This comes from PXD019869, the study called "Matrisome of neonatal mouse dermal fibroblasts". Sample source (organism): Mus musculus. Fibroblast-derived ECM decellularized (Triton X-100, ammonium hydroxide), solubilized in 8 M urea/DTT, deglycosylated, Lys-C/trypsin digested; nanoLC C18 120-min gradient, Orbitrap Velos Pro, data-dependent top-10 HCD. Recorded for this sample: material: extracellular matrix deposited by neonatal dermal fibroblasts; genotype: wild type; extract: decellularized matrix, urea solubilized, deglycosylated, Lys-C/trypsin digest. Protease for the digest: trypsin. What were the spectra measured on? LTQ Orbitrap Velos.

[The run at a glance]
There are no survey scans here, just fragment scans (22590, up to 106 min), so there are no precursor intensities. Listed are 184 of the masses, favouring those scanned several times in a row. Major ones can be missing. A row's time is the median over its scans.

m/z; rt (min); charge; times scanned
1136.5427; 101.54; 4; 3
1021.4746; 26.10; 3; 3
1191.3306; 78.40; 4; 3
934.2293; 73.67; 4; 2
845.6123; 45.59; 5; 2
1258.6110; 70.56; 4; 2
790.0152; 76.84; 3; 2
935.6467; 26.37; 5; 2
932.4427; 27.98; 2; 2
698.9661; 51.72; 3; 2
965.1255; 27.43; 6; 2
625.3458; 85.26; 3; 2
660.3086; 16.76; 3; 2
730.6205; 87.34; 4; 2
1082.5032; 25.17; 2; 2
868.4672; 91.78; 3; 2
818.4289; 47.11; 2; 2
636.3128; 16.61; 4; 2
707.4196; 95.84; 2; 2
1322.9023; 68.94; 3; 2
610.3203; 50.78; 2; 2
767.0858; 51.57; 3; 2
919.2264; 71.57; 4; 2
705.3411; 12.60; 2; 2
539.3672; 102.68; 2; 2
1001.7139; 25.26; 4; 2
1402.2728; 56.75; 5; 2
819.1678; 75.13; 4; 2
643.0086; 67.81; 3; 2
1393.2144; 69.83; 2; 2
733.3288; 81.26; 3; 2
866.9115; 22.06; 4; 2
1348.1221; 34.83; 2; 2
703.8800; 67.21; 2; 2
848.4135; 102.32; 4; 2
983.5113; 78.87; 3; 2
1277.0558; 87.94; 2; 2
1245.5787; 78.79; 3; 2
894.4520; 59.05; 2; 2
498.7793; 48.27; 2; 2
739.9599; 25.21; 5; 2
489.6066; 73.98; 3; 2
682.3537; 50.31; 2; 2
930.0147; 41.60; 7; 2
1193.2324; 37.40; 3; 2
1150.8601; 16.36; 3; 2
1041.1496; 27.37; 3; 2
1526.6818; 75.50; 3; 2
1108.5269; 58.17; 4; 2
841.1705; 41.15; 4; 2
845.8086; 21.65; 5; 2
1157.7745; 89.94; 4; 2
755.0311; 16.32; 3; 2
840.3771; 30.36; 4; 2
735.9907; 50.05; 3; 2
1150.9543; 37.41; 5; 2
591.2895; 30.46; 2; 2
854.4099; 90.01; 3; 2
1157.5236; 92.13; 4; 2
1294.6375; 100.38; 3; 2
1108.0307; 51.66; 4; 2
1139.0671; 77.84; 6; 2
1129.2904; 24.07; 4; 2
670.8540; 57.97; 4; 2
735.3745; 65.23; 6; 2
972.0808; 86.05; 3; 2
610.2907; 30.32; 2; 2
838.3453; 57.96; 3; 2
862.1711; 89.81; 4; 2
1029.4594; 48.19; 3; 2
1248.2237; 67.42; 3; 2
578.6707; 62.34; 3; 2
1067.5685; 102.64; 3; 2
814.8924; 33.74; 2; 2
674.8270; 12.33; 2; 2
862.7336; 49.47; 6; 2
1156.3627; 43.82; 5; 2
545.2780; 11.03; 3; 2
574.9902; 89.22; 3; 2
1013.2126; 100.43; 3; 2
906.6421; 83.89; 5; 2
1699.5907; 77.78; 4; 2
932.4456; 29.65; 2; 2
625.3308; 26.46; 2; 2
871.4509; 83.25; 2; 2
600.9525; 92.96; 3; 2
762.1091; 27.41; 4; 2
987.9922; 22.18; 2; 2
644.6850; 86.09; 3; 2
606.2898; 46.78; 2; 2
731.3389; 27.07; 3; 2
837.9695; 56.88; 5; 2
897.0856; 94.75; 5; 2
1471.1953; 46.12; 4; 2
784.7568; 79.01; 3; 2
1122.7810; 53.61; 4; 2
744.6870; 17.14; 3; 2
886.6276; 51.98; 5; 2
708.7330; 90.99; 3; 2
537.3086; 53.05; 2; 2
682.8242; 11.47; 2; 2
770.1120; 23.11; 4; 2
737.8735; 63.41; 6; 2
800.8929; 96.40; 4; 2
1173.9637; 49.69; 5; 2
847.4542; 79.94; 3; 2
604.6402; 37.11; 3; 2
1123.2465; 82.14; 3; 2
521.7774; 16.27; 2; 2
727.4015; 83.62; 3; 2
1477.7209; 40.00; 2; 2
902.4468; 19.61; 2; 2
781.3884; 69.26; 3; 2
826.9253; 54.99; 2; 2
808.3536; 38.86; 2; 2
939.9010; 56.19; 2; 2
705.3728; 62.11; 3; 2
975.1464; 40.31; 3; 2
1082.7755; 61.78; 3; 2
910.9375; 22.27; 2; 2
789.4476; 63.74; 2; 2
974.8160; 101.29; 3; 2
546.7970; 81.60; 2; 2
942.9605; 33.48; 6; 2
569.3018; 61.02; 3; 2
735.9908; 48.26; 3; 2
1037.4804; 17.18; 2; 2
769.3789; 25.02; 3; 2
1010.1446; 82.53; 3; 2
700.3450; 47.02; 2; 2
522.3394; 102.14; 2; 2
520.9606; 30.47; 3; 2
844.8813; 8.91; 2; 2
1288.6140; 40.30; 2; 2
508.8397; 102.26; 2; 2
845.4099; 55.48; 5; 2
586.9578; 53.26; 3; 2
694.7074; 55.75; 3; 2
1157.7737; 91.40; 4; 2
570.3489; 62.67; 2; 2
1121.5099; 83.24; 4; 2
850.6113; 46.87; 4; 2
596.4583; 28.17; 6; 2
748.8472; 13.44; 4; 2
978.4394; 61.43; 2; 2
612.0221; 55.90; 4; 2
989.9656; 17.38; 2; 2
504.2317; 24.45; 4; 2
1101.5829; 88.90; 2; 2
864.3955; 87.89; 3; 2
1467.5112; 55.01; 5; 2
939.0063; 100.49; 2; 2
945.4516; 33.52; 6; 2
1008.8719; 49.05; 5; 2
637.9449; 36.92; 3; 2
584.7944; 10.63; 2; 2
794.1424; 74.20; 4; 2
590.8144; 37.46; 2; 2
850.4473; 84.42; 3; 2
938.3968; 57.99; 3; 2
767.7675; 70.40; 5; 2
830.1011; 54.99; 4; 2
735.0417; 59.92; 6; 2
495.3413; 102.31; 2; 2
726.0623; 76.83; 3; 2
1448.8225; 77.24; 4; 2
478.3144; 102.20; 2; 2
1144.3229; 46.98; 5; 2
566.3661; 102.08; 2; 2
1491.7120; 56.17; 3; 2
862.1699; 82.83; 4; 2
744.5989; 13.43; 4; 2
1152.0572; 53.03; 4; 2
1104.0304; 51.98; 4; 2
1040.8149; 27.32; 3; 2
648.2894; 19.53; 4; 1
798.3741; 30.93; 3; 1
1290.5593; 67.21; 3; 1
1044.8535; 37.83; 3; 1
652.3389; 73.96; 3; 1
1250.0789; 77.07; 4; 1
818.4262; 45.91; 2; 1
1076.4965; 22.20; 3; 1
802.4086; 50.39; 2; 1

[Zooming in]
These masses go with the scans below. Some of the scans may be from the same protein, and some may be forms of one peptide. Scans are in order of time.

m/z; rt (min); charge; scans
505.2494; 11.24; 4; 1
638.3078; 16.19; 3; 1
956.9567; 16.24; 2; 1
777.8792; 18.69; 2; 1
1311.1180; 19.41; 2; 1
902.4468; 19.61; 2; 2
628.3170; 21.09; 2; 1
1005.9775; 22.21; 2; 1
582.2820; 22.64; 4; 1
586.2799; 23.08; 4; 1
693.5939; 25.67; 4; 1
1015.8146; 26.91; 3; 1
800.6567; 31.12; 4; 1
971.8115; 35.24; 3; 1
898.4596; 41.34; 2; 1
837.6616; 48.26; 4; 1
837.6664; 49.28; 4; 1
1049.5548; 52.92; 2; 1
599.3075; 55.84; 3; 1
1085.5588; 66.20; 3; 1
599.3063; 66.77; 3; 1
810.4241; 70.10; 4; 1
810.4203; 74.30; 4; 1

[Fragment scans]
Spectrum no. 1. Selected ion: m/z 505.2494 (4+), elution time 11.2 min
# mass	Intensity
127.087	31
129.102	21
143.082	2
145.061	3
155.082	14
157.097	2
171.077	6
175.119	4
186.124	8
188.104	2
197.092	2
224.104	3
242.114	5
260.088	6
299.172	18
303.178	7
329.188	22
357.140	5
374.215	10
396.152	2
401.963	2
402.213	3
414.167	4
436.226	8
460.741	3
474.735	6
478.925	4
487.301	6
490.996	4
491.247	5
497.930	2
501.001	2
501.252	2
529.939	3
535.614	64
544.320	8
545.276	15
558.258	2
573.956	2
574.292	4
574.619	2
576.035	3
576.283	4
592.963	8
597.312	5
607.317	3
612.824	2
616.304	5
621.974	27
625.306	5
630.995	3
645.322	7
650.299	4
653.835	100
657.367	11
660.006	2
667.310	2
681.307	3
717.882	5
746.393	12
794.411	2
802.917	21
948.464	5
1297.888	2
Peaks accounted for: 127.087: a(2) | 143.082: internal P(ox)G-CO | 145.061: internal SG | 155.082: b(2) | 171.077: internal P(ox)G | 175.119: y(1) | 186.124: internal GK | 224.104: b(3)-H2O | 242.114: b(3) | 260.088: internal SGD | 299.172: internal P(ox)GK | 303.178: y(3) | 329.188: y(7)++ | 357.140: internal PSGD | 374.215: y(4) | 396.152: b(5)-H2O | 414.167: b(5) | 436.226: y(13)+++ | 478.925: y(14)+++ | 487.301: y(5) | 490.996: y(20)++++ | 491.247: y(20)++++ isotope | 497.930: y(15)+++ | 535.614: y(16)+++ | 544.320: y(6) | 573.956: y(17)+++ | 574.292: y(17)+++ isotope | 592.963: y(18)+++ | 597.312: y(12)++ | 621.974: y(19)+++ | 645.322: y(13)-NH3++ | 650.299: internal P(ox)GERGH | 653.835: y(13)++ | 657.367: y(7) | 681.307: b(14)++ | 717.882: y(14)++ | 746.393: y(15)++ | 802.917: y(16)++
Peptide call: GPSGDP(ox)GKP(ox)GERGHP(ox)GLAGAR [medium]

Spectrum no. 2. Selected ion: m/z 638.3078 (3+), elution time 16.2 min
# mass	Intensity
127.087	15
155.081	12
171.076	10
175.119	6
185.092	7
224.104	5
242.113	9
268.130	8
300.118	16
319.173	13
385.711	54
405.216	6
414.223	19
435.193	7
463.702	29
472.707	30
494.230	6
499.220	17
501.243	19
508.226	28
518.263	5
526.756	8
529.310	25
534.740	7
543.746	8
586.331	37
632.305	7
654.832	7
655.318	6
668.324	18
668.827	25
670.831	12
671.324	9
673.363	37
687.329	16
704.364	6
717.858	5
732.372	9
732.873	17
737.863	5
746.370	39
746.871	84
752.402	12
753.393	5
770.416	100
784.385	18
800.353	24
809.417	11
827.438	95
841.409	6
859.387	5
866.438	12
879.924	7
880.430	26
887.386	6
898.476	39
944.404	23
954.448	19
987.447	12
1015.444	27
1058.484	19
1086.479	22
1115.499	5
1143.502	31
Peaks accounted for: 127.087: internal GP-CO | 155.081: internal GP | 171.076: internal P(ox)G | 175.119: y(1) | 185.092: internal PS | 224.104: internal GPS-H2O | 242.113: internal GPS | 300.118: internal P(ox)GE | 319.173: y(3) | 385.711: y(8)++ | 405.216: y(9)-H2O++ | 414.223: y(9)++ | 435.193: b(9)-H2O++ | 463.702: b(10)-H2O++ | 472.707: b(10)++ | 499.220: b(11)-H2O++ | 501.243: b(5) | 508.226: b(11)++ | 529.310: y(5) | 534.740: b(12)-H2O++ | 543.746: b(12)++ | 586.331: y(6) | 632.305: parent-H2O+++ | 673.363: y(7) | 752.402: y(8)-H2O | 753.393: y(8)-NH3 | 770.416: y(8) | 800.353: b(8) | 827.438: y(9) | 859.387: a(9) | 887.386: b(9) | 898.476: y(10) | 944.404: b(10) | 987.447: a(11) | 1015.444: b(11) | 1058.484: a(12) | 1086.479: b(12) | 1143.502: b(13)
Peptide call: GERGTP(ox)GESGAAGPSGPIGSR [low]

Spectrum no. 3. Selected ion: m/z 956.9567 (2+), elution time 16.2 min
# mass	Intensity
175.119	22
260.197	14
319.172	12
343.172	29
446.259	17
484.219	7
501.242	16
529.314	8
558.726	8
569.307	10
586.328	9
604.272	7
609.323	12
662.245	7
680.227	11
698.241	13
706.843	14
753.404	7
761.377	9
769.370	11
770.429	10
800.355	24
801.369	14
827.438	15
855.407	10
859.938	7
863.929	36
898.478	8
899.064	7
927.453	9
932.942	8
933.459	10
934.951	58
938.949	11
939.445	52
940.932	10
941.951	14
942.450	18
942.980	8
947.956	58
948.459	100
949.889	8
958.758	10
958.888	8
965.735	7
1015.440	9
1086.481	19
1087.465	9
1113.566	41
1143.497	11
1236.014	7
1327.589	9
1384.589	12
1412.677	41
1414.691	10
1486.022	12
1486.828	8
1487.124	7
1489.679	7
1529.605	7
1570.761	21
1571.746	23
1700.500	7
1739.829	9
Peaks accounted for: 175.119: y(1) | 319.172: y(3) | 343.172: b(3) | 484.219: b(5)-NH3 | 501.242: b(5) | 529.314: y(5) | 569.307: y(6)-NH3 | 586.328: y(6) | 706.843: y(16)++ | 800.355: b(8) | 827.438: y(9) | 855.407: y(19)-NH3++ | 863.929: y(19)++ | 898.478: y(10) | 947.956: parent-H2O++ | 948.459: parent-H2O++ isotope | 1015.440: b(11) | 1086.481: b(12) | 1113.566: y(13) | 1143.497: b(13) | 1327.589: b(15) | 1412.677: y(16) | 1570.761: y(18)
Peptide call: GERGTP(ox)GESGAAGPSGPIGSR [medium]

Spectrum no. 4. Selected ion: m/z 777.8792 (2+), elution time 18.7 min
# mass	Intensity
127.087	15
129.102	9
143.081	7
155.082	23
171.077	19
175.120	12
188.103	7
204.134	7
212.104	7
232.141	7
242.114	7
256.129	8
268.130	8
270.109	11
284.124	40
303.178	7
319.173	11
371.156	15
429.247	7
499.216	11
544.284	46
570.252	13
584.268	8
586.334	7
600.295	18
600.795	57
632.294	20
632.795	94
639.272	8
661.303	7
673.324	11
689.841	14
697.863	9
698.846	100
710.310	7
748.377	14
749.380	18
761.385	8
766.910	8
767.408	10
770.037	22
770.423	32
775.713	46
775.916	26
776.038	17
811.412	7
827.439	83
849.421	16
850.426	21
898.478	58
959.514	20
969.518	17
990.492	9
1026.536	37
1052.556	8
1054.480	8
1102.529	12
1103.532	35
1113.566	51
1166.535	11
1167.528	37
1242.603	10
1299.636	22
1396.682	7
Peaks accounted for: 175.120: y(1) | 242.114: internal GPS | 256.129: b(3) | 284.124: internal PGE | 319.173: y(3) | 371.156: internal PGES | 499.216: internal PGESGA | 586.334: y(6) | 639.272: b(8)-H2O | 689.841: y(16)-H2O++ | 698.846: y(16)++ | 710.310: b(9)-H2O | 749.380: y(17)++ | 770.423: y(8) | 827.439: y(9) | 898.478: y(10) | 969.518: y(11) | 1026.536: y(12) | 1113.566: y(13) | 1242.603: y(14) | 1299.636: y(15) | 1396.682: y(16)
Peptide call: GTPGESGAAGPSGPIGSR [high]

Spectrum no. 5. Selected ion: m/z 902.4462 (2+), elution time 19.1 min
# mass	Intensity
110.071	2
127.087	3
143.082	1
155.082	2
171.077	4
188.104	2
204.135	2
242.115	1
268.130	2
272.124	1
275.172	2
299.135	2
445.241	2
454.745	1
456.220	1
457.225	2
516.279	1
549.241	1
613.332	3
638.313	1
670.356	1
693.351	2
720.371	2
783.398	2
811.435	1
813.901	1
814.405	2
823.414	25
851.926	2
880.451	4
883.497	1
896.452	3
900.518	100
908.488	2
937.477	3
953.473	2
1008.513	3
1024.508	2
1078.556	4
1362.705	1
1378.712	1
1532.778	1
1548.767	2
Peaks accounted for: 204.135: y(2) | 242.115: internal GPS | 268.130: internal P(ox)GP | 272.124: b(3) | 275.172: y(3) | 299.135: internal GPSG | 516.279: y(6) | 613.332: y(7) | 670.356: y(8) | 783.398: y(9) | 814.405: y(19)-H2O++ | 823.414: y(19)++ | 851.926: y(20)++ | 880.451: y(10) | 937.477: y(11) | 1008.513: y(12) | 1362.705: y(16) | 1532.778: y(18)
Peptide call: TGP(ox)P(ox)GPSGIAGPP(ox)GPP(ox)GAAGK [medium]

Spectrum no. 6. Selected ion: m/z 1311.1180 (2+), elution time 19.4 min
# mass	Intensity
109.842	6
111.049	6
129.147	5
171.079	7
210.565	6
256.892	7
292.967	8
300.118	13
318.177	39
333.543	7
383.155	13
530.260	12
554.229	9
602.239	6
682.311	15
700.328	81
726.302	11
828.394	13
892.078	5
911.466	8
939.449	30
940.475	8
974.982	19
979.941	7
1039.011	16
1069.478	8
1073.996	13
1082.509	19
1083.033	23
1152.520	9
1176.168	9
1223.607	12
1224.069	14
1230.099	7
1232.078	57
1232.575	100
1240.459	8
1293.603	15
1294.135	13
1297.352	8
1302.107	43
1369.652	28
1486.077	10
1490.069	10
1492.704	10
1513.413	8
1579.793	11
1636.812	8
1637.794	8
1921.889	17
Peaks accounted for: 300.118: internal P(ox)GE | 318.177: y(3) | 383.155: internal P(ox)GPD | 530.260: y(5) | 602.239: b(7) | 682.311: y(7)-H2O | 700.328: y(7) | 726.302: b(9)-H2O | 828.394: y(9) | 939.449: y(21)++ | 974.982: y(22)++ | 1039.011: y(24)++ | 1069.478: y(12) | 1073.996: y(25)-NH3++ | 1082.509: y(25)++ | 1152.520: b(27)++ | 1232.078: y(28)++ | 1232.575: y(28)++ isotope | 1302.107: parent-H2O++ | 1369.652: y(15) | 1579.793: y(17) | 1636.812: y(18) | 1921.889: b(23)
Peptide call: GTP(ox)GESGAAGPSGPIGSRGPSGAP(ox)GPDGNK [very low]

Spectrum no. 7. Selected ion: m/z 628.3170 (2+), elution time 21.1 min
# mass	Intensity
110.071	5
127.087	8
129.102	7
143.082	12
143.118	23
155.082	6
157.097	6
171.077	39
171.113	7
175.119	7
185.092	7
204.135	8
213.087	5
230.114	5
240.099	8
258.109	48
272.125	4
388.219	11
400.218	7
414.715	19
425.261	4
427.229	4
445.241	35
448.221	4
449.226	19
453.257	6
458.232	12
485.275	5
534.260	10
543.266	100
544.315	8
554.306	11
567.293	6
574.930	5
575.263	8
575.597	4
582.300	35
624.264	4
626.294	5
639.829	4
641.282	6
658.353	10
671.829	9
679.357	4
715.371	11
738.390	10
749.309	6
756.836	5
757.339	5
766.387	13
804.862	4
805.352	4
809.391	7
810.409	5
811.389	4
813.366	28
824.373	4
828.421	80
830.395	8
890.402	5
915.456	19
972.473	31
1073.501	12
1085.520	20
Peaks accounted for: 127.087: internal GP-CO | 129.102: y(1)-H2O | 143.082: internal P(ox)G-CO | 143.118: a(2) | 155.082: internal GP | 157.097: internal VG | 171.077: internal P(ox)G | 171.113: b(2) | 185.092: internal PS | 204.135: y(2) | 240.099: internal P(ox)GS-H2O | 258.109: internal P(ox)GS | 388.219: y(4) | 414.715: y(9)++ | 427.229: y(5)-H2O | 445.241: y(5) | 449.226: y(10)-H2O++ | 458.232: y(10)++ | 534.260: y(12)-H2O++ | 543.266: y(12)++ | 544.315: y(6) | 658.353: y(7) | 715.371: y(8) | 810.409: y(9)-H2O | 811.389: b(9) | 828.421: y(9) | 915.456: y(10) | 972.473: y(11) | 1085.520: y(12)
Peptide call: GLP(ox)GSP(ox)GNVGPSGK [fairly high]

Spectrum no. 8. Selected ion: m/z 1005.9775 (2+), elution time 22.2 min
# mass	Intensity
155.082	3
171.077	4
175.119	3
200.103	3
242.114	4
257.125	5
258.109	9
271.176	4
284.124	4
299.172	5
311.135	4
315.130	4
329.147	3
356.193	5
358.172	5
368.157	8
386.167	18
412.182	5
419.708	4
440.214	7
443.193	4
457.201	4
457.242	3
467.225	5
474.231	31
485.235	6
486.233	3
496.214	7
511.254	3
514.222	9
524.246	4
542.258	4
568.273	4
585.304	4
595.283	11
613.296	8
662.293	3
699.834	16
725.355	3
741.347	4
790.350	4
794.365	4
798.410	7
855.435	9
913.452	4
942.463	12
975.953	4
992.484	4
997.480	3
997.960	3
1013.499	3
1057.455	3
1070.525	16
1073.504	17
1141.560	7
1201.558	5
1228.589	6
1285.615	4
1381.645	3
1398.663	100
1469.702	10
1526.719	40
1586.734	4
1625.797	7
Peaks accounted for: 155.082: internal GP | 171.077: internal P(ox)G | 175.119: y(1) | 200.103: internal AGA | 242.114: internal GAP(ox) | 258.109: b(3) | 299.172: internal AGAV | 315.130: b(4) | 329.147: internal EAGA | 358.172: a(5) | 368.157: b(5)-H2O | 386.167: b(5) | 457.201: y(4)-NH3 | 457.242: a(6) | 467.225: b(6)-H2O | 474.231: y(4) | 485.235: b(6) | 524.246: b(7)-H2O | 542.258: b(7) | 585.304: a(8) | 595.283: b(8)-H2O | 613.296: b(8) | 699.834: y(16)++ | 798.410: y(8) | 855.435: y(9) | 942.463: y(10) | 1013.499: y(11) | 1070.525: y(12) | 1141.560: y(13) | 1228.589: y(14) | 1285.615: y(15) | 1381.645: y(16)-NH3 | 1398.663: y(16) | 1469.702: y(17) | 1526.719: y(18) | 1625.797: y(19)
Peptide call: GEAGAVGAP(ox)GSAGASGPGGLP(ox)GER [medium]

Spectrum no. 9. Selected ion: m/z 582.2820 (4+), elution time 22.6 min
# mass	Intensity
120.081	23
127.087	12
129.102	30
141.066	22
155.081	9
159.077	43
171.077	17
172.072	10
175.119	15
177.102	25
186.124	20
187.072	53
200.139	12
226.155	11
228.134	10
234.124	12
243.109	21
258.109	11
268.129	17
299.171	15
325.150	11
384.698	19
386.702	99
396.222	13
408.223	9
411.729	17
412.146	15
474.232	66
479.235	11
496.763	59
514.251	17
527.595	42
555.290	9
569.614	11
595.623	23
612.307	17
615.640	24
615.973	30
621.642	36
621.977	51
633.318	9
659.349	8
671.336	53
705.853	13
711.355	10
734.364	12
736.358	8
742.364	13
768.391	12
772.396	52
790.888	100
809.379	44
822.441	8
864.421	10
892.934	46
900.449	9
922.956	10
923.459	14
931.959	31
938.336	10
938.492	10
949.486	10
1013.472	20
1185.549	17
Peaks accounted for: 120.081: immonium F | 127.087: internal GP-CO | 155.081: internal GP | 159.077: a(2) | 171.077: internal P(ox)G | 172.072: internal GN | 175.119: y(1) | 186.124: internal KG | 187.072: b(2) | 200.139: internal NI-CO | 226.155: internal PK | 228.134: internal NI | 243.109: internal AGN | 258.109: b(3) | 268.129: internal P(ox)GP | 299.171: internal P(ox)GK | 386.702: y(7)++ | 396.222: internal P(ox)GPK | 412.146: b(5)-NH3 | 474.232: y(4) | 527.595: y(16)+++ | 595.623: y(18)+++ | 633.318: y(19)+++ | 659.349: y(6) | 671.336: y(20)+++ | 705.853: y(14)++ | 734.364: y(15)++ | 772.396: y(7) | 790.888: y(16)++ | 864.421: y(17)++ | 892.934: y(18)++ | 1013.472: b(11) | 1185.549: y(12)
Peptide call: GEAGNIGFP(ox)GPKGPSGDP(ox)GKP(ox)GER [medium]

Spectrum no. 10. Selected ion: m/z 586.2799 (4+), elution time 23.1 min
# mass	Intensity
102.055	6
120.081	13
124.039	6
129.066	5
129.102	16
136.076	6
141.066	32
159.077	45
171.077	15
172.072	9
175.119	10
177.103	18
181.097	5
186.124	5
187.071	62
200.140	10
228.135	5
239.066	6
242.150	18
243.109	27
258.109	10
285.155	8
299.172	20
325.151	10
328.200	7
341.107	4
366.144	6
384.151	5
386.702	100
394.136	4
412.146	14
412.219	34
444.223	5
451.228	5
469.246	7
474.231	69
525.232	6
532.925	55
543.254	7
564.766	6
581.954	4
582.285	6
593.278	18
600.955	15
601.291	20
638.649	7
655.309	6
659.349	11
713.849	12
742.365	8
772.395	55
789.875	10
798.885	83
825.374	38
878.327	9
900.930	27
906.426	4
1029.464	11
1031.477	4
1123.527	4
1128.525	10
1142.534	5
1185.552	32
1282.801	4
Peaks accounted for: 102.055: immonium E | 120.081: immonium F | 129.066: internal AG | 159.077: a(2) | 171.077: internal P(ox)G | 172.072: internal GN | 175.119: y(1) | 181.097: y(3)++ | 186.124: internal KG | 187.071: b(2) | 200.140: internal NI-CO | 228.135: internal NI | 242.150: internal P(ox)K | 243.109: internal AGN | 258.109: b(3) | 285.155: internal GNI | 299.172: internal GP(ox)K | 386.702: y(7)++ | 412.146: b(5)-NH3 | 412.219: internal P(ox)GP(ox)K | 474.231: y(4) | 525.232: b(6)-NH3 | 532.925: y(16)+++ | 564.766: y(11)++ | 581.954: y(17)+++ | 582.285: y(17)+++ isotope | 593.278: y(12)++ | 600.955: y(18)+++ | 601.291: y(18)+++ isotope | 638.649: y(19)+++ | 659.349: y(6) | 713.849: y(14)++ | 742.365: y(15)++ | 772.395: y(7) | 789.875: y(16)-H2O++ | 798.885: y(16)++ | 900.930: y(18)++ | 1029.464: b(11) | 1031.477: y(10) | 1128.525: y(11) | 1185.552: y(12)
Peptide call: GEAGNIGFP(ox)GP(ox)KGPSGDP(ox)GKP(ox)GER [fairly high]

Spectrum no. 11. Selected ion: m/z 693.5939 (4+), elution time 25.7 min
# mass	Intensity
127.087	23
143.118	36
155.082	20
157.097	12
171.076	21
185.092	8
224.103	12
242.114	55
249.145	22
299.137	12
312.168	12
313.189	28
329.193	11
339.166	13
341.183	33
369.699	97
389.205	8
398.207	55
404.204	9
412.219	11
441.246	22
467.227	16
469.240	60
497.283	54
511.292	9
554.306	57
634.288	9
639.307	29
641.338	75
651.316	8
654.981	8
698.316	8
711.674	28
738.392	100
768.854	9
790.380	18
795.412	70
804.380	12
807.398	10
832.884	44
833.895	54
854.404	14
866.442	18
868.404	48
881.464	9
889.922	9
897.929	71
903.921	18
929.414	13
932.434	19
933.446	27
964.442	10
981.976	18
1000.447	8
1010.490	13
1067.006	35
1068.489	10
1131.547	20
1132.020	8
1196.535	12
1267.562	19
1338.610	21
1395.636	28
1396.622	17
Peaks accounted for: 127.087: internal GP-CO | 143.118: a(2) | 155.082: internal GP | 157.097: internal VG | 171.076: internal P(ox)G | 185.092: internal AP(ox) | 242.114: internal P(ox)GA | 249.145: y(5)++ | 299.137: internal GAP(ox)G | 312.168: y(3)-NH3 | 313.189: a(4) | 329.193: y(3) | 339.166: internal AP(ox)GP | 341.183: b(4) | 369.699: y(8)++ | 389.205: y(9)-H2O++ | 398.207: y(9)++ | 412.219: b(5) | 467.227: internal P(ox)GPAGA | 469.240: y(11)++ | 497.283: y(5) | 511.292: b(6) | 554.306: y(6) | 641.338: y(7) | 654.981: y(23)+++ | 711.674: y(25)+++ | 738.392: y(8) | 790.380: y(18)++ | 795.412: y(9) | 833.895: y(19)++ | 866.442: y(10) | 897.929: y(21)++ | 933.446: y(22)++ | 981.976: y(23)++ | 1010.490: y(24)++ | 1067.006: y(25)++
Peptide call: GIP(ox)GAVGAP(ox)GPAGASGDRGEAGAAGPSGPAGPR [medium]

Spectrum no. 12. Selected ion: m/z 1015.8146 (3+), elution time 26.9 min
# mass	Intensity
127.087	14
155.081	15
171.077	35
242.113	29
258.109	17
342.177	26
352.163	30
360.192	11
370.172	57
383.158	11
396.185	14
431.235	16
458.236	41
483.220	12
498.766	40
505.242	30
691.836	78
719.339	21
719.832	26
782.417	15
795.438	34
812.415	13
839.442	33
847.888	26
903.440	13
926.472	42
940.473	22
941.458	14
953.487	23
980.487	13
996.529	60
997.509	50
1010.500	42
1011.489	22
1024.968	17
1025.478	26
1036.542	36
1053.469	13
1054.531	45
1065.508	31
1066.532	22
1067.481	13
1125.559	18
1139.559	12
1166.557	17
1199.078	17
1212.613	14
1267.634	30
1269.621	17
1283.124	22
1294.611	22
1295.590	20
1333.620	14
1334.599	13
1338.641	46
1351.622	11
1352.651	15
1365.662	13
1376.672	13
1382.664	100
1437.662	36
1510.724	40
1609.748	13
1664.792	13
Peaks accounted for: 127.087: a(2) | 155.081: b(2) | 171.077: internal P(ox)G | 242.113: b(3) | 258.109: internal GEA | 342.177: a(5) | 352.163: b(5)-H2O | 370.172: b(5) | 383.158: internal P(ox)GPD | 458.236: y(4) | 483.220: b(6) | 691.836: y(16)++ | 782.417: y(8) | 839.442: y(9) | 926.472: y(10) | 980.487: y(11)-NH3 | 997.509: y(11) | 1024.968: b(25)++ | 1025.478: b(25)++ isotope | 1054.531: y(12) | 1125.559: y(13) | 1269.621: y(15) | 1294.611: b(32)++ | 1338.641: y(31)++ | 1382.664: y(16) | 1437.662: y(34)-NH3++ | 1510.724: y(18)
Peptide call: GPSGAP(ox)GPDGNKGEAGAVGAP(ox)GSAGASGPGGLPGER [very low]

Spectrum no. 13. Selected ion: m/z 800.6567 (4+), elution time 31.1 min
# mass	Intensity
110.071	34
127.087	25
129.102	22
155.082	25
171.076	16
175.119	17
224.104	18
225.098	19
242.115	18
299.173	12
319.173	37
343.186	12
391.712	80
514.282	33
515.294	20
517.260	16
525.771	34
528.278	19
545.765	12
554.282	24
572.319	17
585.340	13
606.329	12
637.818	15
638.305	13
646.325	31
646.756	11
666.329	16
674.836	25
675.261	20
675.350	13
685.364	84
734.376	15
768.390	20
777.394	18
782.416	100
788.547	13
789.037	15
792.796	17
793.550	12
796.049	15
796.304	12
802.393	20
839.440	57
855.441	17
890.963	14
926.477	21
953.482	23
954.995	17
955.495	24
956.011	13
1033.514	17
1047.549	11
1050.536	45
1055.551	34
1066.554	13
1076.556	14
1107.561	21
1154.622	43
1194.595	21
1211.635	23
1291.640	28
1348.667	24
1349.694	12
Peaks accounted for: 127.087: internal GP-CO | 155.082: internal GP | 171.076: internal GP(ox) | 175.119: y(1) | 224.104: internal GPS-H2O | 242.115: internal GPS | 299.173: internal KGP(ox) | 319.173: y(3) | 343.186: y(7)++ | 391.712: y(8)++ | 515.294: y(5) | 517.260: y(11)-NH3++ | 525.771: y(11)++ | 528.278: b(11)++ | 545.765: y(12)-NH3++ | 554.282: y(12)++ | 572.319: y(6) | 585.340: b(6) | 606.329: b(13)++ | 646.325: y(14)++ | 674.836: y(15)++ | 685.364: y(7) | 768.390: b(17)-H2O++ | 777.394: b(17)++ | 782.416: y(8) | 839.440: y(9) | 855.441: b(19)++ | 890.963: b(20)++ | 926.477: b(21)++ | 953.482: y(10) | 954.995: b(22)++ | 955.495: b(22)++ isotope | 1033.514: y(11)-NH3 | 1050.536: y(11) | 1055.551: b(11) | 1107.561: y(12) | 1154.622: b(12) | 1194.595: y(13) | 1211.635: b(13) | 1291.640: y(14) | 1348.667: y(15)
Peptide call: GTKGP(ox)KGENGIVGPTGSVGAAGPSGPNGPP(ox)GPVGSR [medium]

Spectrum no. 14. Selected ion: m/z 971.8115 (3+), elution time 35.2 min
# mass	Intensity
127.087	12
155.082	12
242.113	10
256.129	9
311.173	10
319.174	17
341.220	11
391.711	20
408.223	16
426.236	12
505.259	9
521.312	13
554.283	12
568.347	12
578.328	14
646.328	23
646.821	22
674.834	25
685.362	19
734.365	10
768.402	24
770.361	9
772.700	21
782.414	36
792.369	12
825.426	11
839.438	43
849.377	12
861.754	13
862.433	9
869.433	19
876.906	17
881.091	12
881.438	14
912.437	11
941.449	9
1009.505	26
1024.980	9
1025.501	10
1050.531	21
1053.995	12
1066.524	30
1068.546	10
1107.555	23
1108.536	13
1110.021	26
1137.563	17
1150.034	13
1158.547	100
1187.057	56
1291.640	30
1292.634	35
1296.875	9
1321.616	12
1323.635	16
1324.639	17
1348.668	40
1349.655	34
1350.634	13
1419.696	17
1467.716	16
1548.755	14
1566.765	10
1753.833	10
Peaks accounted for: 127.087: a(2) | 155.082: b(2) | 242.113: internal GPS | 311.173: internal GPVG | 319.174: y(3) | 391.711: y(8)++ | 554.283: y(12)++ | 646.328: y(14)++ | 674.834: y(15)++ | 685.362: y(7) | 782.414: y(8) | 839.438: y(9) | 1050.531: y(11) | 1066.524: b(25)++ | 1107.555: y(12) | 1137.563: y(26)++ | 1291.640: y(14) | 1292.634: y(14) isotope | 1348.668: y(15) | 1349.655: b(15)-NH3 | 1419.696: y(16) | 1548.755: b(18)-NH3
Peptide call: GPKGENGIVGP(ox)TGSVGAAGPSGPNGPP(ox)GPVGSR [very low]; GP(ox)KGENGIVGPTGSVGAAGPSGPNGPP(ox)GPVGSR [very low]

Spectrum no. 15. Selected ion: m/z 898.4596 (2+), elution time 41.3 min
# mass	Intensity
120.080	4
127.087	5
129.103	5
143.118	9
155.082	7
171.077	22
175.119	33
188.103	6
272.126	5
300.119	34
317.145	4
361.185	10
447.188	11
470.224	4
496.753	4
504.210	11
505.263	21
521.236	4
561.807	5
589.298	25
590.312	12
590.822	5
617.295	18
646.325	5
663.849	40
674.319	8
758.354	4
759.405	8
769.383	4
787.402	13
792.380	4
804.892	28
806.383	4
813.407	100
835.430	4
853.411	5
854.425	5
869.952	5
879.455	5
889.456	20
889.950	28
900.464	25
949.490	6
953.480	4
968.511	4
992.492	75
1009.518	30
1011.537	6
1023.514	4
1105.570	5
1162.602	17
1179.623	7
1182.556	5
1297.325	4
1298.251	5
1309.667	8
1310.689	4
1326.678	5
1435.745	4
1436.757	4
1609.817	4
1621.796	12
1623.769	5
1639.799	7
Peaks accounted for: 120.080: immonium F | 127.087: internal GP-CO | 143.118: a(2) | 155.082: internal GP | 171.077: internal P(ox)G | 175.119: y(1) | 300.119: internal P(ox)GE | 361.185: y(3) | 447.188: internal P(ox)GEF | 470.224: b(5) | 496.753: y(10)-NH3++ | 504.210: internal P(ox)GEFG | 505.263: y(10)++ | 561.807: y(11)++ | 589.298: a(6) | 590.312: y(12)++ | 617.295: b(6) | 646.325: a(7) | 663.849: y(13)++ | 674.319: b(7) | 759.405: a(8) | 769.383: b(8)-H2O | 787.402: b(8) | 804.892: y(16)-NH3++ | 813.407: y(16)++ | 869.952: y(17)++ | 879.455: y(9)-NH3 | 889.456: parent-H2O++ | 889.950: parent-NH3++ | 900.464: b(9) | 992.492: y(10)-NH3 | 1009.518: y(10) | 1105.570: y(11)-NH3 | 1162.602: y(12)-NH3 | 1179.623: y(12) | 1182.556: b(13) | 1309.667: y(13)-NH3 | 1326.678: y(13) | 1435.745: b(15) | 1436.757: b(15) isotope | 1621.796: b(17)
Peptide call: GLP(ox)GEFGLP(ox)GPAGPRGER [medium]

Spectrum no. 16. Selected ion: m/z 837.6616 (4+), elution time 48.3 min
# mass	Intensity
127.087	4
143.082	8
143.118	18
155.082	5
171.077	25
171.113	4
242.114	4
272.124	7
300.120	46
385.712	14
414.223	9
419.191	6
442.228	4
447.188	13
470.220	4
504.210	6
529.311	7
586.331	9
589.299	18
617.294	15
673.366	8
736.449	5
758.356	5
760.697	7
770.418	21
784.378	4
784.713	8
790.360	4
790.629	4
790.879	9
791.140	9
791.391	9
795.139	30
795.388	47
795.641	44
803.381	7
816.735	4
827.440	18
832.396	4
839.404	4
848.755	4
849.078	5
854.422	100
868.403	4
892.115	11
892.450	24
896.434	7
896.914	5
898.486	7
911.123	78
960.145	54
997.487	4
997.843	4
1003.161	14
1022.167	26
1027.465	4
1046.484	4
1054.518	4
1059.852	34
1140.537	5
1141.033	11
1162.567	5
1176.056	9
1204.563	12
Peaks accounted for: 127.087: internal GP-CO | 143.082: internal AA | 143.118: a(2) | 155.082: internal GP | 171.077: internal P(ox)G | 171.113: b(2) | 242.114: internal GPS | 272.124: internal GTP(ox) | 300.120: internal P(ox)GE | 385.712: y(8)++ | 414.223: y(9)++ | 442.228: a(5) | 447.188: internal P(ox)GEF | 470.220: b(5) | 504.210: internal P(ox)GEFG | 529.311: y(5) | 586.331: y(6) | 589.299: a(6) | 617.294: b(6) | 673.366: y(7) | 770.418: y(8) | 795.139: y(34)++++ | 795.388: y(34)++++ isotope | 795.641: y(34)++++ 2nd isotope | 816.735: y(27)+++ | 827.440: y(9) | 854.422: y(28)+++ | 892.115: y(29)+++ | 892.450: y(29)+++ isotope | 911.123: y(30)+++ | 960.145: y(31)+++ | 1003.161: y(32)+++ | 1022.167: y(33)+++ | 1054.518: b(11) | 1059.852: y(34)+++
Peptide call: GLP(ox)GEFGLP(ox)GPAGPRGERGTP(ox)GESGAAGPSGPIGSR [very low]

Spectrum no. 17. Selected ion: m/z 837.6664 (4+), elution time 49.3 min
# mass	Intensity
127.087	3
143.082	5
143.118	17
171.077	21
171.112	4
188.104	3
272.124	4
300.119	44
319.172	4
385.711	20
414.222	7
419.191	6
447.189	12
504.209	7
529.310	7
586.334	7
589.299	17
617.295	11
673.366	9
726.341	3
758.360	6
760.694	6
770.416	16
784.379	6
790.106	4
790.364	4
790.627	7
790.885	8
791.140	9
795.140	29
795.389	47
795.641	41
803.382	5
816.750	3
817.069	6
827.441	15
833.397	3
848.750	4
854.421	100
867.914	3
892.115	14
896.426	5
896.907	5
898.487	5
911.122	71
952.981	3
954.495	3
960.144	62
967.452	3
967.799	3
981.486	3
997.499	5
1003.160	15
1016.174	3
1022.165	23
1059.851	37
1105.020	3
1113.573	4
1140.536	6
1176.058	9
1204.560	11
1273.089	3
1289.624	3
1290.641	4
Peaks accounted for: 143.082: internal AA | 143.118: a(2) | 171.077: internal P(ox)G | 171.112: b(2) | 272.124: internal GTP(ox) | 300.119: internal P(ox)GE | 319.172: y(3) | 385.711: y(8)++ | 414.222: y(9)++ | 447.189: internal P(ox)GEF | 504.209: internal P(ox)GEFG | 529.310: y(5) | 586.334: y(6) | 589.299: a(6) | 617.295: b(6) | 673.366: y(7) | 770.416: y(8) | 795.140: y(34)++++ | 795.389: y(34)++++ isotope | 795.641: y(34)++++ 2nd isotope | 816.750: y(27)+++ | 827.441: y(9) | 833.397: parent-NH3++++ | 854.421: y(28)+++ | 892.115: y(29)+++ | 898.487: y(10) | 911.122: y(30)+++ | 960.144: y(31)+++ | 1003.160: y(32)+++ | 1022.165: y(33)+++ | 1059.851: y(34)+++ | 1113.573: y(13) | 1289.624: b(28)++
Peptide call: GLP(ox)GEFGLP(ox)GPAGPRGERGTP(ox)GESGAAGPSGPIGSR [very low]

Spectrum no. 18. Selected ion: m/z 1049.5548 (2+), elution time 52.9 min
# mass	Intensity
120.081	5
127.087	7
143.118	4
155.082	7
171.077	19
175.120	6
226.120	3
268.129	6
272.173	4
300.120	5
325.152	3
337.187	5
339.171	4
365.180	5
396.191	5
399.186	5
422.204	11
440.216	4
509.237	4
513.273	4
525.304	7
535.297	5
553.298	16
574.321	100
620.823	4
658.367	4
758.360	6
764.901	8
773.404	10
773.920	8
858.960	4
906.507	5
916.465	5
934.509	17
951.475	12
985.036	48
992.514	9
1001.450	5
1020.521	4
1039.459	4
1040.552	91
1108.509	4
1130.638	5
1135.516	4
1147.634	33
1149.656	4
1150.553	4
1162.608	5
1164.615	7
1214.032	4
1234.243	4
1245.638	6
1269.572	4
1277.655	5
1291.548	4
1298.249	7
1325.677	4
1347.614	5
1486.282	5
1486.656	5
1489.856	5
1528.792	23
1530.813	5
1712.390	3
Peaks accounted for: 127.087: internal GP-CO | 155.082: internal GP | 171.077: internal P(ox)G | 175.120: y(1) | 226.120: internal GPA | 268.129: internal P(ox)GP | 272.173: y(2) | 365.180: b(4)-H2O | 399.186: internal P(ox)GID | 422.204: b(5)-H2O | 440.216: b(5) | 525.304: a(6) | 535.297: b(6)-H2O | 553.298: b(6) | 574.321: y(12)++ | 764.901: y(16)-NH3++ | 773.404: y(16)++ | 934.509: y(10) | 951.475: b(10) | 985.036: y(21)++ | 1040.552: parent-H2O++ | 1147.634: y(12) | 1164.615: b(12) | 1245.638: y(13)-NH3 | 1277.655: b(13) | 1528.792: y(16)-NH3
Peptide call: EGPVGLP(ox)GIDGRP(ox)GPIGPAGPR [very low]

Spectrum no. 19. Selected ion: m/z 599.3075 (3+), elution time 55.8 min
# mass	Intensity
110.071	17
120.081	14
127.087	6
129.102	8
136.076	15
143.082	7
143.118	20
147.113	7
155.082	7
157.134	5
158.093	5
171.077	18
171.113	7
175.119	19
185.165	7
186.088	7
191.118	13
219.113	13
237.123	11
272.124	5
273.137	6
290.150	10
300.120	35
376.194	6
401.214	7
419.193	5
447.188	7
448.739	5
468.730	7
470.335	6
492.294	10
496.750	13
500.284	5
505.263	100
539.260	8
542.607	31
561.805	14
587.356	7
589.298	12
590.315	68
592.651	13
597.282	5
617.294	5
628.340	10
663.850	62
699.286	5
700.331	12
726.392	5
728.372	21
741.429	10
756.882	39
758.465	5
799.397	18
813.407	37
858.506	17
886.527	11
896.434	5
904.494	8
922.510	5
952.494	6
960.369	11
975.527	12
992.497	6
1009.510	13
Peaks accounted for: 120.081: immonium F | 127.087: internal GP-CO | 143.082: internal P(ox)G-CO | 143.118: a(2) | 155.082: internal GP | 158.093: y(1)-NH3 | 171.077: internal P(ox)G | 171.113: b(2) | 175.119: y(1) | 300.120: internal P(ox)GE | 447.188: internal P(ox)GEF | 448.739: y(9)++ | 496.750: y(10)-NH3++ | 505.263: y(10)++ | 542.607: y(16)+++ | 561.805: y(11)++ | 589.298: a(6) | 590.315: y(12)++ | 617.294: b(6) | 663.850: y(13)++ | 728.372: y(14)++ | 756.882: y(15)++ | 813.407: y(16)++ | 992.497: y(10)-NH3 | 1009.510: y(10)
Peptide call: GLP(ox)GEFGLP(ox)GPAGPRGER [fairly high]

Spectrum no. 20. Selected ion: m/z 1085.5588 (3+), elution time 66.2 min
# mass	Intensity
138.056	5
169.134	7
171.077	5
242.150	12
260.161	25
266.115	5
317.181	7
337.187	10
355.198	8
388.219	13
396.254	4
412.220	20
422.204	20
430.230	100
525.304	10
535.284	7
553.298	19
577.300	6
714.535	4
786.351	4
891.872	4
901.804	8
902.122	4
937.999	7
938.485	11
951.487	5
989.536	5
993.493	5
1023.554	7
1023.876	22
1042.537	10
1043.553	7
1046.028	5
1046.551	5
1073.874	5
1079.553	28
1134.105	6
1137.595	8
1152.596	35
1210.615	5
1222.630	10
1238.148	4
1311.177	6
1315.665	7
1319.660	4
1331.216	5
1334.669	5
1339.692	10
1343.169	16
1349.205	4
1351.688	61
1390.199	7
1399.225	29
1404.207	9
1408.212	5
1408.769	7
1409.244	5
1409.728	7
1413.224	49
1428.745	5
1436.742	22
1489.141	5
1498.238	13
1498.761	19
Peaks accounted for: 171.077: internal P(ox)G | 242.150: y(2)-H2O | 260.161: y(2) | 266.115: b(3)-H2O | 317.181: y(3) | 412.220: y(4)-H2O | 422.204: b(5)-H2O | 430.230: y(4) | 525.304: a(6) | 535.284: b(6)-H2O | 553.298: b(6) | 577.300: y(5) | 951.487: b(10) | 1042.537: y(33)+++ | 1046.028: y(22)++ | 1079.553: parent-H2O+++ | 1152.596: y(24)++ | 1311.177: b(28)++ | 1334.669: b(14) | 1339.692: b(29)++ | 1343.169: y(28)-NH3++ | 1351.688: y(28)++ | 1399.225: y(29)-H2O++ | 1404.207: b(30)-H2O++ | 1413.224: b(30)++ | 1436.742: y(30)++
Peptide call: EGPVGLP(ox)GIDGRP(ox)GPIGPAGPRGEAGNIGFP(ox)GP(ox)K [very low]

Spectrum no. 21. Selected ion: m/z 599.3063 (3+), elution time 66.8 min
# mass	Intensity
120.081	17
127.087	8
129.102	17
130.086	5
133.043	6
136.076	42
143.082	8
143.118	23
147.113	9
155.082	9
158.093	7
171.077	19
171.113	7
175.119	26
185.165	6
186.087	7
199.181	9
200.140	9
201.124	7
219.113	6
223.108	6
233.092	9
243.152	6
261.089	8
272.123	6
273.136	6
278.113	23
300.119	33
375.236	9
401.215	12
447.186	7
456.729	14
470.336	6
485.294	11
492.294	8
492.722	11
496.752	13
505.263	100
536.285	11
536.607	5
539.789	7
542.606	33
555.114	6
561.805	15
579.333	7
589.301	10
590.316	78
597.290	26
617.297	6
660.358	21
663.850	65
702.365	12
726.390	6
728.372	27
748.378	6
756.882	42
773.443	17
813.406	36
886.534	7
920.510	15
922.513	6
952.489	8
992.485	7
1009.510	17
The same precursor as scan 19, but 11 min later. Recurring here: scan 19's y(10)++, y(11)++, y(12)++, y(13)++, y(14)++, y(15)++, y(16)++ and y(16)+++.
Peaks accounted for: 120.081: immonium F | 127.087: internal GP-CO | 143.082: internal P(ox)G-CO | 143.118: a(2) | 155.082: internal GP | 158.093: y(1)-NH3 | 171.077: internal P(ox)G | 171.113: b(2) | 175.119: y(1) | 300.119: internal P(ox)GE | 447.186: internal P(ox)GEF | 496.752: y(10)-NH3++ | 505.263: y(10)++ | 542.606: y(16)+++ | 561.805: y(11)++ | 589.301: a(6) | 590.316: y(12)++ | 617.297: b(6) | 663.850: y(13)++ | 728.372: y(14)++ | 756.882: y(15)++ | 813.406: y(16)++ | 992.485: y(10)-NH3 | 1009.510: y(10)
Peptide call: GLP(ox)GEFGLP(ox)GPAGPRGER [low]; GLP(ox)GEFGLPGP(ox)AGPRGER [very low]; GLP(ox)GEFGLPGPAGP(ox)RGER [very low]

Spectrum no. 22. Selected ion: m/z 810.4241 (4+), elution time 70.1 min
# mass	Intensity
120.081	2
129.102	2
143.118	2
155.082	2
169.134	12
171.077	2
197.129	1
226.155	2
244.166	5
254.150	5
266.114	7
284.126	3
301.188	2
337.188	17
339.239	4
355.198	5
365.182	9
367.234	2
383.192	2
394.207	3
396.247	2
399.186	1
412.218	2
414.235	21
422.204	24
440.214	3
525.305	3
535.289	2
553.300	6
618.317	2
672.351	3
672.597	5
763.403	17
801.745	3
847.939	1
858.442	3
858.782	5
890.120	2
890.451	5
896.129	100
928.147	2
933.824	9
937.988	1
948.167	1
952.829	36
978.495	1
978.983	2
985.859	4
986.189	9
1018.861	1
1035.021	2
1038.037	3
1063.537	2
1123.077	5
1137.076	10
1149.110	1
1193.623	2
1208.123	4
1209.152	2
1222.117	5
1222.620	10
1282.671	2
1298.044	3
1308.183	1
Peaks accounted for: 120.081: immonium F | 129.102: y(1)-H2O | 155.082: internal GP | 169.134: internal PV-CO | 171.077: internal P(ox)G | 197.129: internal PV | 226.155: y(2)-H2O | 244.166: y(2) | 254.150: internal GPV | 266.114: b(3)-H2O | 284.126: b(3) | 301.188: y(3) | 355.198: a(4) | 365.182: b(4)-H2O | 367.234: internal PVGL | 383.192: b(4) | 399.186: internal P(ox)GID | 412.218: a(5) | 414.235: y(4) | 422.204: b(5)-H2O | 440.214: b(5) | 525.305: a(6) | 535.289: b(6)-H2O | 553.300: b(6) | 763.403: y(24)+++ | 801.745: y(25)+++ | 847.939: y(18)++ | 858.442: y(27)+++ | 858.782: y(27)+++ isotope | 896.129: y(28)+++ | 933.824: y(29)+++ | 952.829: y(30)+++ | 985.859: y(31)+++ | 986.189: y(31)+++ isotope | 1038.037: y(22)++
Peptide call: EGPVGLP(ox)GIDGRP(ox)GPIGPAGPRGEAGNIGFP(ox)GPK [very low]

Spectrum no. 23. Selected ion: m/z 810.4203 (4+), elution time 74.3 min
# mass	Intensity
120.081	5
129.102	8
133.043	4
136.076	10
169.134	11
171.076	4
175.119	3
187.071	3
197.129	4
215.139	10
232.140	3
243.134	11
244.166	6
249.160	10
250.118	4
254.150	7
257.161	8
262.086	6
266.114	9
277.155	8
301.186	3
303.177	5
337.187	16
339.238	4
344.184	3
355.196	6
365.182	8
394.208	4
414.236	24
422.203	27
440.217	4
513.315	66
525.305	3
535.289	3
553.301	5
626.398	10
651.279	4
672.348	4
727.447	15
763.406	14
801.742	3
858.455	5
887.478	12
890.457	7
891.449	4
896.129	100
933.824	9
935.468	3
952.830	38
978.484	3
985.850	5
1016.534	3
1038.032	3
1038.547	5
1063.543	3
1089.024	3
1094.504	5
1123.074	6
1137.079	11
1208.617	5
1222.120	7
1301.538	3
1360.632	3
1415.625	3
Peaks accounted for: no assignments
Peptide call: no reliable match

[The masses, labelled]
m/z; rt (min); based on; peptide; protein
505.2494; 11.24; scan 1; GPSGDP(ox)GKP(ox)GERGHP(ox)GLAGAR (uncertain); Col1a2, if the peptide is right
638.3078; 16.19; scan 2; GERGTP(ox)GESGAAGPSGPIGSR (uncertain); Col1a2, if the peptide is right
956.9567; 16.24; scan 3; GERGTP(ox)GESGAAGPSGPIGSR (uncertain); Col1a2, if the peptide is right
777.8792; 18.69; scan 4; GTPGESGAAGPSGPIGSR; Col1a2
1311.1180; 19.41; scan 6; GTP(ox)GESGAAGPSGPIGSRGPSGAP(ox)GPDGNK (only a guess); Col1a2, if the peptide is right
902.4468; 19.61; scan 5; TGP(ox)P(ox)GPSGIAGPP(ox)GPP(ox)GAAGK (uncertain); Col1a2, if the peptide is right
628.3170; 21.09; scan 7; GLP(ox)GSP(ox)GNVGPSGK; Col1a2
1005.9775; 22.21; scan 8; GEAGAVGAP(ox)GSAGASGPGGLP(ox)GER (uncertain); Col1a2, if the peptide is right
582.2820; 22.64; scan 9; GEAGNIGFP(ox)GPKGPSGDP(ox)GKP(ox)GER (uncertain); Col1a2, if the peptide is right
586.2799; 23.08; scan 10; GEAGNIGFP(ox)GP(ox)KGPSGDP(ox)GKP(ox)GER; Col1a2
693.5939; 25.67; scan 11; GIP(ox)GAVGAP(ox)GPAGASGDRGEAGAAGPSGPAGPR (uncertain); Col1a2, if the peptide is right
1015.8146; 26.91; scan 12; GPSGAP(ox)GPDGNKGEAGAVGAP(ox)GSAGASGPGGLPGER (only a guess); Col1a2, if the peptide is right
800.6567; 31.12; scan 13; GTKGP(ox)KGENGIVGPTGSVGAAGPSGPNGPP(ox)GPVGSR (uncertain); Col1a2, if the peptide is right
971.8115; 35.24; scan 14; GPKGENGIVGP(ox)TGSVGAAGPSGPNGPP(ox)GPVGSR (only a guess); Col1a2, if the peptide is right
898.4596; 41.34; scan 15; GLP(ox)GEFGLP(ox)GPAGPRGER (uncertain); Col1a2, if the peptide is right
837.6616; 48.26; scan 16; GLP(ox)GEFGLP(ox)GPAGPRGERGTP(ox)GESGAAGPSGPIGSR (only a guess); Col1a2, if the peptide is right
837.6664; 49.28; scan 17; GLP(ox)GEFGLP(ox)GPAGPRGERGTP(ox)GESGAAGPSGPIGSR (only a guess); Col1a2, if the peptide is right
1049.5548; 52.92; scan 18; EGPVGLP(ox)GIDGRP(ox)GPIGPAGPR (only a guess); Col1a2, if the peptide is right
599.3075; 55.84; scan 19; GLP(ox)GEFGLP(ox)GPAGPRGER; Col1a2
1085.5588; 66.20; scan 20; EGPVGLP(ox)GIDGRP(ox)GPIGPAGPRGEAGNIGFP(ox)GP(ox)K (only a guess); Col1a2, if the peptide is right
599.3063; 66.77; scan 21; GLP(ox)GEFGLP(ox)GPAGPRGER (uncertain); Col1a2, if the peptide is right
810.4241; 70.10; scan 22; EGPVGLP(ox)GIDGRP(ox)GPIGPAGPRGEAGNIGFP(ox)GPK (only a guess); Col1a2, if the peptide is right
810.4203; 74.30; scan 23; unknown; -

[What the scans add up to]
- Scans 4, 7, 10 and 19: 4 peptides of Collagen alpha-2(I) chain (Col1a2, Q01149). These scans cover residues 457-470, 493-516 and 580-615 of its 1372 residues. Scans 1, 2, 3, 5, 6, 8, 9, 11, 12, 13, 14, 15, 16, 17, 18, 20, 21 and 22 may belong here too.